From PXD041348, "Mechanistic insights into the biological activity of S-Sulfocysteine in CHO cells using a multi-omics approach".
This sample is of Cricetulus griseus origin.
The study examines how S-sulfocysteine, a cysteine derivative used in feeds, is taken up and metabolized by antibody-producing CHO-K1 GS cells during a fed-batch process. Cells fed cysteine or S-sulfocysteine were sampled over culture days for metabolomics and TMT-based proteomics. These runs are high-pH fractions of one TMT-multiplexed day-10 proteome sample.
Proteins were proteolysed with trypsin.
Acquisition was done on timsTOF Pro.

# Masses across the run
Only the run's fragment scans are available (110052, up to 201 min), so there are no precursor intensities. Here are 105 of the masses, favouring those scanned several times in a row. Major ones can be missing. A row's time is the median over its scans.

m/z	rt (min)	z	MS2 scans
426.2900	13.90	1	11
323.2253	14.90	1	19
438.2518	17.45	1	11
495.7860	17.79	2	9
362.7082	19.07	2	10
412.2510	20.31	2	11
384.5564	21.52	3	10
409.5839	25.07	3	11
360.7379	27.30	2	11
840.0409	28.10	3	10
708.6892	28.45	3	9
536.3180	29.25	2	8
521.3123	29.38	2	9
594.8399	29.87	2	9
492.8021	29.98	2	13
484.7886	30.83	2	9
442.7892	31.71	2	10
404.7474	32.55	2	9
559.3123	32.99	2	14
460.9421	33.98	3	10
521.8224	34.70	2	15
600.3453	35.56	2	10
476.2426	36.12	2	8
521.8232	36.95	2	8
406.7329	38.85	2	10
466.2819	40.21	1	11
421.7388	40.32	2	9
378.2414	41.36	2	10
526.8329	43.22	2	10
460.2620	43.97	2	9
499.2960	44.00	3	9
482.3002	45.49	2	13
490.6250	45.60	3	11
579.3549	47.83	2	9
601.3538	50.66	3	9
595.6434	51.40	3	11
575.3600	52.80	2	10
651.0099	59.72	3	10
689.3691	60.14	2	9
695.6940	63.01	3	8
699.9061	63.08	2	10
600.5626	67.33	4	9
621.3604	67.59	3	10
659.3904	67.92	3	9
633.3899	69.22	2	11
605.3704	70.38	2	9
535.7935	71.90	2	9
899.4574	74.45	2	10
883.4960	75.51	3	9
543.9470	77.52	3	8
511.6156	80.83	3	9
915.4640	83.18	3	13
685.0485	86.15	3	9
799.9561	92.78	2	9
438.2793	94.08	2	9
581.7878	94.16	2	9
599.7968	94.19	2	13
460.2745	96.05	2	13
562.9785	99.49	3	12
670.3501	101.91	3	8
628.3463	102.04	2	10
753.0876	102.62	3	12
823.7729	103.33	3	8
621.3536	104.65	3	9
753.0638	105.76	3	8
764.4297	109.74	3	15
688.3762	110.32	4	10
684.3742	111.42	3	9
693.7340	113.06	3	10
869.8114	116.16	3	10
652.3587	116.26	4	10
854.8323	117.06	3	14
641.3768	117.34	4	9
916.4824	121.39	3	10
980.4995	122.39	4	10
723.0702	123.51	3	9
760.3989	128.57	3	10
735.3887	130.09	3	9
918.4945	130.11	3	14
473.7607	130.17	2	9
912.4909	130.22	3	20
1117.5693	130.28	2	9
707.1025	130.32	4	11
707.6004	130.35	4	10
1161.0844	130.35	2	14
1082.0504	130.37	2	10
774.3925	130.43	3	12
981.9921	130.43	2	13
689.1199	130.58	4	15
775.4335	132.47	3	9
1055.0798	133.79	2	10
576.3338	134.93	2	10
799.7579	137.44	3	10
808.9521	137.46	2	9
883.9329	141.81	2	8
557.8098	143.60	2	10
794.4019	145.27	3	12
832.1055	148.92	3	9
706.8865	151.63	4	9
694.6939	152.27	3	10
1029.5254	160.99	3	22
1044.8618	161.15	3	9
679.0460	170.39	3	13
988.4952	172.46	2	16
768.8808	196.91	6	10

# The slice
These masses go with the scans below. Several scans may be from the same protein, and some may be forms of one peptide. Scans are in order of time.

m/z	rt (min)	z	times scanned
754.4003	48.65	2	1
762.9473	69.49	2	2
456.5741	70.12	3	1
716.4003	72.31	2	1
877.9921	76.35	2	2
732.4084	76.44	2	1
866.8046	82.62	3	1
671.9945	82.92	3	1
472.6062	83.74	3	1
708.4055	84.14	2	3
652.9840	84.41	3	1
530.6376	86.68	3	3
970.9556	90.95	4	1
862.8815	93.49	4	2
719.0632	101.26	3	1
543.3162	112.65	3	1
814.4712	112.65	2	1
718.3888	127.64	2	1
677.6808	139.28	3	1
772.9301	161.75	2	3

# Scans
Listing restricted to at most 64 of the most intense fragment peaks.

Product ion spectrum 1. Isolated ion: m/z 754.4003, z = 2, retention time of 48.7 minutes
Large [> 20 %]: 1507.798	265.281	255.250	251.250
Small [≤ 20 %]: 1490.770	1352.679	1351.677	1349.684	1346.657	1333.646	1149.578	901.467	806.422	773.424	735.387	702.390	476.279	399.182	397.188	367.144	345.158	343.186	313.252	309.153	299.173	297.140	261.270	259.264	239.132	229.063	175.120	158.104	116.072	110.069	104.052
Putative IDs: {"(tmtpro)-GNMQAQQSAIR": "90%"}
Explained peaks: [(104.052, "imm. M"), (175.120, "y1"), (343.186, "y6-NH3(2+)"), (476.279, "b2"), (702.390, "y6"), (735.387, "b4"), (773.424, "y7"), (806.422, "b5"), (901.467, "y8"), (1149.578, "b8"), (1507.798, "precursor")]

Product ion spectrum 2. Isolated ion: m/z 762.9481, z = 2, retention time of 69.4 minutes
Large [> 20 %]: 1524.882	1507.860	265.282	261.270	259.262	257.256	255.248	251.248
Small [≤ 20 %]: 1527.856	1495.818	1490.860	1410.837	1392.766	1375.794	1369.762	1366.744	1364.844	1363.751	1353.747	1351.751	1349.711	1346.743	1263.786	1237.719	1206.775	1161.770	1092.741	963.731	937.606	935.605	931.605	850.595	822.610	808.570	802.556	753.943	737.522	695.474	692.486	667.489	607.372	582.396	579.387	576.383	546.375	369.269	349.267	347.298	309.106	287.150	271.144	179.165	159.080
Putative IDs: {"(tmtpro)-K(tmtpro)IIENGEN": "60%", "another sequence or form": "40%"}
Explained peaks: [(737.522, "b1"), (753.943, "precursor-H2O(2+)"), (822.610, "a2"), (850.595, "b2"), (1092.741, "b4"), (1206.775, "b5"), (1263.786, "b6"), (1375.794, "b7-NH3")]

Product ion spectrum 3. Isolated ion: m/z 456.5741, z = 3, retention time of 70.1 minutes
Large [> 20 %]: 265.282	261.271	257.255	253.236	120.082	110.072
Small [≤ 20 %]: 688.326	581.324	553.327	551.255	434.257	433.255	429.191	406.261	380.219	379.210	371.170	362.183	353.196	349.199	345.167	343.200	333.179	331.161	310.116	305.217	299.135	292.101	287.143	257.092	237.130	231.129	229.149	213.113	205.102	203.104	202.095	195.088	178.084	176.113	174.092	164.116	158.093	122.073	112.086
Putative IDs: {"(tmtpro)-EFVHGDFGR": "95%"}
Explained peaks: [(110.072, "imm. H"), (112.086, "imm. R-NH3"), (120.082, "imm. F"), (158.093, "y1-NH3"), (195.088, "internal HG"), (305.217, "tag ion"), (310.116, "internal HGD"), (362.183, "y3-NH3"), (379.210, "y3"), (406.261, "a1"), (434.257, "b1"), (551.255, "y5"), (553.327, "a2"), (581.324, "b2"), (688.326, "y6")]

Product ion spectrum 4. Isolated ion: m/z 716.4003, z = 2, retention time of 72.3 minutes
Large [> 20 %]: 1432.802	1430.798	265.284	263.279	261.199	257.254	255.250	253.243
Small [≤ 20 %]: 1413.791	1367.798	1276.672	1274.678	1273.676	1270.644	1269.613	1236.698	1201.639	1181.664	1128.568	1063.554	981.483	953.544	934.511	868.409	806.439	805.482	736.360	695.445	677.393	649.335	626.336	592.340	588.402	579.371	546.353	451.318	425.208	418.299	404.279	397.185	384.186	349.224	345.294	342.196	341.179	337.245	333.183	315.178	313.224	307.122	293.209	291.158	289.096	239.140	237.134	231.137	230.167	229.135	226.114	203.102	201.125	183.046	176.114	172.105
Putative IDs: {"(tmtpro)-SSEEMIK(tmtpro)": "60%", "another sequence or form": "40%"}
Explained peaks: [(451.318, "y1"), (695.445, "y3"), (868.409, "b5"), (953.544, "y5"), (981.483, "b6")]

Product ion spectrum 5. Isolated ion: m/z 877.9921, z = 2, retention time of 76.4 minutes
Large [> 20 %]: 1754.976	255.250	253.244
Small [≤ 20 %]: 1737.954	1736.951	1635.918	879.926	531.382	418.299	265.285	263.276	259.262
Putative IDs: {"(tmtpro)-IIENGENEK(tmtpro)T": "80%", "another sequence or form": "20%"}
Explained peaks: [(418.299, "b1"), (531.382, "b2"), (1635.918, "b9"), (1754.976, "precursor")]

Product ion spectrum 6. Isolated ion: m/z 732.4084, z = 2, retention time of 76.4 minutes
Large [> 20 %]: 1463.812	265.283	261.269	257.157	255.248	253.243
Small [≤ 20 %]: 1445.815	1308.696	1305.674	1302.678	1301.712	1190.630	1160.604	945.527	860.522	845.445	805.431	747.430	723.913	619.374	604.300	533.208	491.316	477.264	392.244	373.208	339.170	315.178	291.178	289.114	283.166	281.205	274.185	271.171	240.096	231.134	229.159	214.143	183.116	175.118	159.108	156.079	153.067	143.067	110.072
Putative IDs: {"(tmtpro)-SVQQLSQDVR": "99%"}
Explained peaks: [(175.118, "y1"), (257.157, "y2-NH3"), (274.185, "y2"), (392.244, "b1"), (491.316, "b2"), (604.300, "y5"), (619.374, "b3"), (747.430, "b4"), (845.445, "y7"), (860.522, "b5"), (1190.630, "b8"), (1463.812, "precursor")]

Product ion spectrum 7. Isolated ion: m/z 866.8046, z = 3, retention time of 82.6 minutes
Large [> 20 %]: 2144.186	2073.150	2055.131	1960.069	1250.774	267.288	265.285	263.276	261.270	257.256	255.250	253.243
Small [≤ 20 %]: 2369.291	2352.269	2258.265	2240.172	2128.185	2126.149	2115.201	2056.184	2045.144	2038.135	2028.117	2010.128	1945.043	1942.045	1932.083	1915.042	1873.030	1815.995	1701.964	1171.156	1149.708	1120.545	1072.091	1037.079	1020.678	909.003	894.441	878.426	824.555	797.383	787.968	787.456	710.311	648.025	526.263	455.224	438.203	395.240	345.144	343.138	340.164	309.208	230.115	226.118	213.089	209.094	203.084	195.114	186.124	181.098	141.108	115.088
Putative IDs: {"(tmtpro)-SK(tmtpro)PVETPPEQNGSIAPQPN": "99%"}
Explained peaks: [(195.114, "internal PP"), (213.089, "y2-NH3"), (226.118, "internal PQ"), (230.115, "y2"), (340.164, "y3-H2O"), (438.203, "y4-NH3"), (455.224, "y4"), (526.263, "y5"), (787.456, "b9(2+)"), (824.555, "b2"), (1020.678, "b4"), (1037.079, "b14(2+)"), (1149.708, "b5"), (1250.774, "b6"), (1701.964, "b10"), (1815.995, "b11"), (1873.030, "b12"), (1942.045, "b13-H2O"), (1960.069, "b13"), (2045.144, "a14"), (2055.131, "b14-H2O"), (2073.150, "b14"), (2126.149, "b15-H2O"), (2144.186, "b15"), (2352.269, "b17-NH3"), (2369.291, "b17")]

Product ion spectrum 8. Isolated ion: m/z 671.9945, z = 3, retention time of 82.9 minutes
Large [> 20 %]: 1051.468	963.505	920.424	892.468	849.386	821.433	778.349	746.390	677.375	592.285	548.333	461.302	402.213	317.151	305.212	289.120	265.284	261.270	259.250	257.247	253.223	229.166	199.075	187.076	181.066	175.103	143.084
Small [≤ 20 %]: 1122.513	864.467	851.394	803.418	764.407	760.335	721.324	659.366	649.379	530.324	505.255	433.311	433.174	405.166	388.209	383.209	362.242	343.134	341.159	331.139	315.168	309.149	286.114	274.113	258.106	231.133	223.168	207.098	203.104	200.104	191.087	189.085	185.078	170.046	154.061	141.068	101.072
Putative IDs: {"(tmtpro)-GVSESGAAMAAGESMAQR": "99%"}
Explained peaks: [(101.072, "imm. Q"), (200.104, "internal AQ"), (258.106, "internal AGE"), (305.212, "tag ion"), (362.242, "b1"), (433.311, "a2"), (461.302, "b2"), (505.255, "y4"), (530.324, "b3-H2O"), (548.333, "b3"), (592.285, "y5"), (649.379, "a4"), (659.366, "b4-H2O"), (677.375, "b4"), (721.324, "y6"), (746.390, "b5-H2O"), (760.335, "y7-H2O"), (764.407, "b5"), (778.349, "y7"), (803.418, "b6-H2O"), (821.433, "b6"), (849.386, "y8"), (864.467, "a7"), (892.468, "b7"), (920.424, "y9"), (963.505, "b8"), (1051.468, "y10"), (1122.513, "y11")]

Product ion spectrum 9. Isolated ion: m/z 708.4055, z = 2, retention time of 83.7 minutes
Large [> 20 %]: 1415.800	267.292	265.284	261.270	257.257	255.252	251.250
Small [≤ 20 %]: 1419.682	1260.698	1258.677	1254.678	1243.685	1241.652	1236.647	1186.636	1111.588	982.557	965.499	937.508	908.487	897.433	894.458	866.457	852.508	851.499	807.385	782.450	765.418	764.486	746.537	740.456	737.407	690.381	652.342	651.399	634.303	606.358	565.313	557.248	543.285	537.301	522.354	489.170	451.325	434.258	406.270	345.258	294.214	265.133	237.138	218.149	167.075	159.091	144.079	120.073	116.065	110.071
Putative IDs: {"(tmtpro)-EMSLEAK(tmtpro)": "90%"}
Explained peaks: [(406.270, "a1"), (434.258, "b1"), (451.325, "y1"), (522.354, "y2"), (537.301, "a2"), (651.399, "y3"), (652.342, "b3"), (764.486, "y4"), (765.418, "b4"), (851.499, "y5"), (894.458, "b5"), (965.499, "b6"), (982.557, "y6"), (1415.800, "precursor")]

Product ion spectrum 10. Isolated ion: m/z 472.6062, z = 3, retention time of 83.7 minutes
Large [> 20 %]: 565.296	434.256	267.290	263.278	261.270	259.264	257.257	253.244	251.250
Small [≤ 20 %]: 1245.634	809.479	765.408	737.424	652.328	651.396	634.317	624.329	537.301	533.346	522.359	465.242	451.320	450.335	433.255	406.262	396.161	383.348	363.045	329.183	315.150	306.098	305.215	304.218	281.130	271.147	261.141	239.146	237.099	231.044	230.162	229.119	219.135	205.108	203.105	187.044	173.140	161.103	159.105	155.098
The same neutral mass as scan 9, at another charge and at about the same time. Shared peaks include scan 9's b1, b3, b4, y1, y2 and y3.
Putative IDs: {"(tmtpro)-EMSLEAK(tmtpro)": "98%"}
Explained peaks: [(305.215, "tag ion"), (406.262, "a1"), (434.256, "b1"), (451.320, "y1"), (522.359, "y2"), (537.301, "a2"), (565.296, "b2"), (624.329, "a3"), (634.317, "b3-H2O"), (651.396, "y3"), (652.328, "b3"), (765.408, "b4")]

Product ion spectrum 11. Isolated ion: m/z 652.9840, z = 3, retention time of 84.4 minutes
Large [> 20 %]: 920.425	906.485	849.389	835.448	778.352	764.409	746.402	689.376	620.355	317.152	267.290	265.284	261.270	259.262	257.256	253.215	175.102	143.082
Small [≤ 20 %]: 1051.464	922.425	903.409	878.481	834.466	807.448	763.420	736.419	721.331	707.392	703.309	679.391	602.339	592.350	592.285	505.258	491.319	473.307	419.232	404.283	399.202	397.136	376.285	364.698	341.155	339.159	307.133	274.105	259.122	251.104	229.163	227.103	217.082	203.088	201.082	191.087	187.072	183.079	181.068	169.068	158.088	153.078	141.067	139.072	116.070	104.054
Against scan 8, this peptide measures about 57.03 Da lighter. Shared peaks include that scan's y4, y5, y6, y7, y8, y9 and y10. Moved by the same mass: that scan's b4 to 620.355 (b3 here), b5 to 707.392 (b4 here), b6 to 764.409 (b5 here), b7 to 835.448 (b6 here), b8 to 906.485 (b7 here).
Putative IDs: {"(tmtpro)-VSESGAAMAAGESMAQR": "99%"}
Explained peaks: [(104.054, "imm. M"), (143.082, "internal AA"), (187.072, "internal GE"), (217.082, "internal SE"), (274.105, "internal ESG"), (376.285, "a1"), (404.283, "b1"), (473.307, "b2-H2O"), (491.319, "b2"), (505.258, "y4"), (592.285, "y5"), (620.355, "b3"), (679.391, "a4"), (689.376, "b4-H2O"), (707.392, "b4"), (721.331, "y6"), (736.419, "a5"), (746.402, "b5-H2O"), (764.409, "b5"), (778.352, "y7"), (807.448, "a6"), (835.448, "b6"), (849.389, "y8"), (903.409, "y9-NH3"), (906.485, "b7"), (920.425, "y9"), (1051.464, "y10")]

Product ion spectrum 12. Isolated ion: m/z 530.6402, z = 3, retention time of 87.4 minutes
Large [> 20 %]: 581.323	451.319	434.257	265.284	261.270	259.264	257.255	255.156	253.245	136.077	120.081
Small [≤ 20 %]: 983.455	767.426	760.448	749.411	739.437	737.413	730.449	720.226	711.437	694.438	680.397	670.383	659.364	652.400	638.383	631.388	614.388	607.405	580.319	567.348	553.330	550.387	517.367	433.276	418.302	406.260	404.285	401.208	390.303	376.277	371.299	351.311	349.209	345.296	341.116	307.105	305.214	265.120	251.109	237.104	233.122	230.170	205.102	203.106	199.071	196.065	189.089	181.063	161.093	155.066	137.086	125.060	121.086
Putative IDs: {"(tmtpro)-EFVSESGVK(tmtpro)": "99%"}
Explained peaks: [(120.081, "imm. F"), (121.086, "imm. F+i"), (305.214, "tag ion"), (406.260, "a1"), (434.257, "b1"), (451.319, "y1"), (550.387, "y2"), (553.330, "a2"), (581.323, "b2"), (607.405, "y3"), (652.400, "a3"), (680.397, "b3"), (694.438, "y4"), (749.411, "b4-H2O"), (767.426, "b4")]

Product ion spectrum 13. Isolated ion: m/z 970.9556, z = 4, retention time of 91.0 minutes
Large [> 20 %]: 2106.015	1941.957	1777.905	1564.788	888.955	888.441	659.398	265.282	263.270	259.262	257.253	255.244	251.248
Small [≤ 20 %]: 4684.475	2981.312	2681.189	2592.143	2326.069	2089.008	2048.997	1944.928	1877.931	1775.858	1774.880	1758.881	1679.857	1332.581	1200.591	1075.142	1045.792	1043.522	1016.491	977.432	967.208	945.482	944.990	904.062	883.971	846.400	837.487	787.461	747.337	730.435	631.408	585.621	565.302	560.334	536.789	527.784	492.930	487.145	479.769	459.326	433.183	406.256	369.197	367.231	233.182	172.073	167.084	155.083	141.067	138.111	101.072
Putative IDs: {"(tmtpro)-TPGVAGGGGGGGAADDGGC(cam)GC(cam)LPNPGTFEEC(cam)HRK(tmtpro)": "90%"}
Explained peaks: [(172.073, "internal GGG"), (406.256, "b1"), (560.334, "b3"), (631.408, "a4"), (659.398, "b4"), (730.435, "b5"), (787.461, "b6"), (888.441, "y12(2+)"), (944.990, "y13(2+)"), (1016.491, "y14-NH3(2+)"), (1332.581, "y21-NH3(2+)"), (1564.788, "y10"), (1758.881, "y12-NH3"), (1775.858, "y12"), (2048.997, "y14"), (2089.008, "y15-NH3"), (2106.015, "y15"), (2592.143, "y20-H2O"), (2681.189, "y21")]

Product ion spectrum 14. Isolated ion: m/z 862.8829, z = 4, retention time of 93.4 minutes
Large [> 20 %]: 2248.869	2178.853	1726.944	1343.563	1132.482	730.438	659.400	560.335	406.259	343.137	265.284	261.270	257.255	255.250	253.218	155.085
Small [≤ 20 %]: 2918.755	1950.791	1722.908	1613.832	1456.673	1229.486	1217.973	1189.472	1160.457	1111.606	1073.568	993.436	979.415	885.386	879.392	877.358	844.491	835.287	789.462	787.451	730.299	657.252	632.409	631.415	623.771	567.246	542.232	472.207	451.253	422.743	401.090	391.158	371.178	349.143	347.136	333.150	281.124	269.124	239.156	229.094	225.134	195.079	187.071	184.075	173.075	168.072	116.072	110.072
Compared with scan 13, this peptide measures about 432.29 Da lighter. Recurring here: that scan's b1, b3, b4, b5 and b6. Shifted by that mass: scan 13's y10 to 1132.482 (y9 here), y12 to 1343.563 (y11 here), y21 to 2248.869 (y20 here).
Putative IDs: {"(tmtpro)-TPGVAGGGGGGGAADDGGC(cam)GC(cam)LPNPGTFEEC(cam)HR": "90%"}
Explained peaks: [(110.072, "imm. H"), (187.071, "internal AD"), (229.094, "internal GGGG"), (269.124, "internal NPG"), (406.259, "b1"), (472.207, "y3"), (560.335, "b3"), (623.771, "y10(2+)"), (659.400, "b4"), (730.299, "y5"), (730.438, "b5"), (787.451, "b6"), (844.491, "b7"), (877.358, "y6"), (1132.482, "y9"), (1160.457, "y21(2+)"), (1229.486, "y10-NH3"), (1343.563, "y11"), (1456.673, "y12"), (2248.869, "y20")]

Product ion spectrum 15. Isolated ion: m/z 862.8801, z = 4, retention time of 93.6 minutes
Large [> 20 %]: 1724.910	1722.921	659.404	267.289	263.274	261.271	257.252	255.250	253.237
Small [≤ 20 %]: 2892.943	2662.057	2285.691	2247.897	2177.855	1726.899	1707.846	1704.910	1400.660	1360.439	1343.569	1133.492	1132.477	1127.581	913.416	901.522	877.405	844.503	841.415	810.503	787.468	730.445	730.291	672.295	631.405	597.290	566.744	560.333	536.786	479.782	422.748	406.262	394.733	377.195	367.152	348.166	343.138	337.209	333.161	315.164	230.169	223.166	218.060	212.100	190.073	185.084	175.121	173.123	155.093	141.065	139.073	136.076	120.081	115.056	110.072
Same precursor as scan 14 and at about the same time. The peaks in common include that scan's b1, b3, b4, b5, b6, y5, y9 and y11.
Putative IDs: {"(tmtpro)-TPGVAGGGGGGGAADDGGC(cam)GC(cam)LPNPGTFEEC(cam)HR": "90%"}
Explained peaks: [(110.072, "imm. H"), (120.081, "imm. F"), (175.121, "y1"), (406.262, "b1"), (560.333, "b3"), (566.744, "y9(2+)"), (659.404, "b4"), (672.295, "y11(2+)"), (730.291, "y5"), (730.445, "b5"), (787.468, "b6"), (901.522, "b8"), (1132.477, "y9"), (1343.569, "y11"), (2177.855, "y19"), (2662.057, "y27")]

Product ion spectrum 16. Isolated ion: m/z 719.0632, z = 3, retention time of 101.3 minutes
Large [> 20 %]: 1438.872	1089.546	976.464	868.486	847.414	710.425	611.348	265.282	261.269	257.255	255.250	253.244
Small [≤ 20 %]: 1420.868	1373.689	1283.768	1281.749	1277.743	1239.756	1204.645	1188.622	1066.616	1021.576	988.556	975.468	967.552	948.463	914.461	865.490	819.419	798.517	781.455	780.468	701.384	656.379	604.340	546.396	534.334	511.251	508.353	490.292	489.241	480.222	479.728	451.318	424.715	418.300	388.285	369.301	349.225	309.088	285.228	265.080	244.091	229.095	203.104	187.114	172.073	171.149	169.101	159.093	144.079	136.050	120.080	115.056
Putative IDs: {"(tmtpro)-GQGGNEELVVSAVC(cam)K(tmtpro)": "99%"}
Explained peaks: [(451.318, "y1"), (490.292, "b2"), (604.340, "b4"), (611.348, "y2"), (710.425, "y3"), (781.455, "y4"), (847.414, "b6"), (868.486, "y5"), (948.463, "a7"), (967.552, "y6"), (976.464, "b7"), (1066.616, "y7"), (1089.546, "b8"), (1188.622, "b9")]

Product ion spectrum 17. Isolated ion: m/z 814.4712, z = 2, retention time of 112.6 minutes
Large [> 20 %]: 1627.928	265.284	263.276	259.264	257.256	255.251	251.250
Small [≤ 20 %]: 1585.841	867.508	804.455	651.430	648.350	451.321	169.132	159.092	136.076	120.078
Putative IDs: {"(tmtpro)-LDDISESIK(tmtpro)": "85%", "another sequence or form": "15%"}
Explained peaks: [(451.321, "y1"), (648.350, "b3"), (651.430, "y3"), (867.508, "y5")]

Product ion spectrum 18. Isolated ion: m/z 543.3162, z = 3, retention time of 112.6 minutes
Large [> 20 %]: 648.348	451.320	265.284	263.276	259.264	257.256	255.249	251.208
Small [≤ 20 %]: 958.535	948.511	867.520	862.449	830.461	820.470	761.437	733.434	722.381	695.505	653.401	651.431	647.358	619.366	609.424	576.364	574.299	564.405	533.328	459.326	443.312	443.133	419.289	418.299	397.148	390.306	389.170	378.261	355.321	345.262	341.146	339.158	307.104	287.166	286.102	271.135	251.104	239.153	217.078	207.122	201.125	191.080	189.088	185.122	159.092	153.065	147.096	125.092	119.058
The same neutral mass as scan 17, in a different charge state and at about the same time. Shared peaks include that scan's b3, y1, y3 and y5.
Putative IDs: {"(tmtpro)-LDDISESIK(tmtpro)": "99%"}
Explained peaks: [(390.306, "a1"), (418.299, "b1"), (451.320, "y1"), (533.328, "b2"), (564.405, "y2"), (648.348, "b3"), (651.431, "y3"), (761.437, "b4"), (830.461, "b5-H2O"), (867.520, "y5")]

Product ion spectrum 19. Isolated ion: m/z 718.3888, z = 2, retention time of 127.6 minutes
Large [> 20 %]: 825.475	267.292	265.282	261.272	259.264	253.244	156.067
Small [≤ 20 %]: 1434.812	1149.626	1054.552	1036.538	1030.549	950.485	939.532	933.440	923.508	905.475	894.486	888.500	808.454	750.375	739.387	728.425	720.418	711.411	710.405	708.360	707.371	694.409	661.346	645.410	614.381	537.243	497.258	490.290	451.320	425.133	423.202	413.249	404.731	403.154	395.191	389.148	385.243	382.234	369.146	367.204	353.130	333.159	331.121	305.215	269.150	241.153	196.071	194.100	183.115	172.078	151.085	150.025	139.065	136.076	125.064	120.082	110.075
Putative IDs: none found

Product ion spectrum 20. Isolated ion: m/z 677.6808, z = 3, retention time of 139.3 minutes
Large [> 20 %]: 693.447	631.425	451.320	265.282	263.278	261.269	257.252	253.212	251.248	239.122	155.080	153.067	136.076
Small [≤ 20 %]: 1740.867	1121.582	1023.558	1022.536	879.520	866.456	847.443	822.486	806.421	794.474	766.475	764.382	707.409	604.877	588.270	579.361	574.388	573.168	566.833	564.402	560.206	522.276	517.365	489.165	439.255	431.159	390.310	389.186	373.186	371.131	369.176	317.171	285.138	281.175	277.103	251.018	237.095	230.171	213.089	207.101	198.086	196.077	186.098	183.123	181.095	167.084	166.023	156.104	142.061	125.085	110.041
Putative IDs: unidentified

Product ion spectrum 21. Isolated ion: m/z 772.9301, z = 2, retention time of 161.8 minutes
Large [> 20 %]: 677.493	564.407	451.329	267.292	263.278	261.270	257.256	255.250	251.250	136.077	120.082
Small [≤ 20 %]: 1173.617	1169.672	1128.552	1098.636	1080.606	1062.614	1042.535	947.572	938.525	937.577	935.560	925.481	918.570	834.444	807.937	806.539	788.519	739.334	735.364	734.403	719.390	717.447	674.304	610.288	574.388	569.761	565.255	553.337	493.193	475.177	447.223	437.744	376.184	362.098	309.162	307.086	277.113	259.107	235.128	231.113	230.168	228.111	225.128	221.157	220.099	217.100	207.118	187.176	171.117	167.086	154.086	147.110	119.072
Putative IDs: {"(ac)-SFVAYEELIK(tmtpro)": "99%"}
Explained peaks: [(120.082, "imm. F"), (136.077, "imm. Y"), (259.107, "b2-H2O"), (277.113, "b2"), (376.184, "b3"), (447.223, "b4"), (493.193, "internal AYEE"), (564.407, "y2"), (610.288, "b5"), (677.493, "y3"), (739.334, "b6"), (788.519, "y4-H2O"), (806.539, "y4"), (935.560, "y5"), (1080.606, "y6-H2O"), (1098.636, "y6"), (1169.672, "y7")]

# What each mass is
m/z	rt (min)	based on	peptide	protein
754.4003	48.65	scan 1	(tmtpro)-GNMQAQQSAIR	Peter pan homolog (A0A8C2M7D9)
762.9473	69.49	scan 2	(tmtpro)-K(tmtpro)IIENGEN (uncertain)	Rexo2, if the peptide is right
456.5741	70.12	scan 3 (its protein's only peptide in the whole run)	(tmtpro)-EFVHGDFGR	Pus10 (rests on one peptide)
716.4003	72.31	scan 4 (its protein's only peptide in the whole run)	(tmtpro)-SSEEMIK(tmtpro) (uncertain)	Synrg, if the peptide is right (rests on one peptide)
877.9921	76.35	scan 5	(tmtpro)-IIENGENEK(tmtpro)T (uncertain)	Rexo2, if the peptide is right
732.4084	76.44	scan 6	(tmtpro)-SVQQLSQDVR	Peter pan homolog (A0A8C2M7D9)
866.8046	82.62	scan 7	(tmtpro)-SK(tmtpro)PVETPPEQNGSIAPQPN	Snap29
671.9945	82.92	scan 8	(tmtpro)-GVSESGAAMAAGESMAQR	Rexo2
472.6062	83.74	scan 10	(tmtpro)-EMSLEAK(tmtpro)	Znf512
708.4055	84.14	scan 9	(tmtpro)-EMSLEAK(tmtpro)	Znf512
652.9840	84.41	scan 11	(tmtpro)-VSESGAAMAAGESMAQR	Rexo2
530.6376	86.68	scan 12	(tmtpro)-EFVSESGVK(tmtpro)	Znf512
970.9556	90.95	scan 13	(tmtpro)-TPGVAGGGGGGGAADDGGC(cam)GC(cam)LPNPGTFEEC(cam)HRK(tmtpro)	Translocase of outer mitochondrial membrane 40 (A0A8C2M1E3)
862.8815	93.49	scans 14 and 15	(tmtpro)-TPGVAGGGGGGGAADDGGC(cam)GC(cam)LPNPGTFEEC(cam)HR	Translocase of outer mitochondrial membrane 40 (A0A8C2M1E3)
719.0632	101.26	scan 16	(tmtpro)-GQGGNEELVVSAVC(cam)K(tmtpro)	Znf512
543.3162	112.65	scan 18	(tmtpro)-LDDISESIK(tmtpro)	Rexo2
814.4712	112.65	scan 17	(tmtpro)-LDDISESIK(tmtpro)	Rexo2
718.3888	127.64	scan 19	unassigned	-
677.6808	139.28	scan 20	unassigned	-
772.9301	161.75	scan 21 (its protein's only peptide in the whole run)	(ac)-SFVAYEELIK(tmtpro)	Trmt61a (rests on one peptide)

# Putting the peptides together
- Scans 1 and 6: 2 peptides of Peter pan homolog (LOC100772531, A0A8C2M7D9). These scans cover residues 42-51 and 261-271 of its 469 residues.
- Scans 8, 11, 17 and 18: 3 peptides of Oligoribonuclease, mitochondrial (Rexo2, G3I230). These scans cover residues 25-42 and 197-205 of its 237 residues. Scans 2 and 5 may belong here too.
- Scans 9, 10, 12 and 16: 3 peptides of Zinc finger protein 512 (Znf512, A0A9J7GC14). These scans cover residues 331-337, 452-460 and 530-544 of its 570 residues.
- Scans 13, 14 and 15: 2 peptides of Translocase of outer mitochondrial membrane 40 (A0A8C2M1E3). These scans cover residues 55-88 of its 360 residues.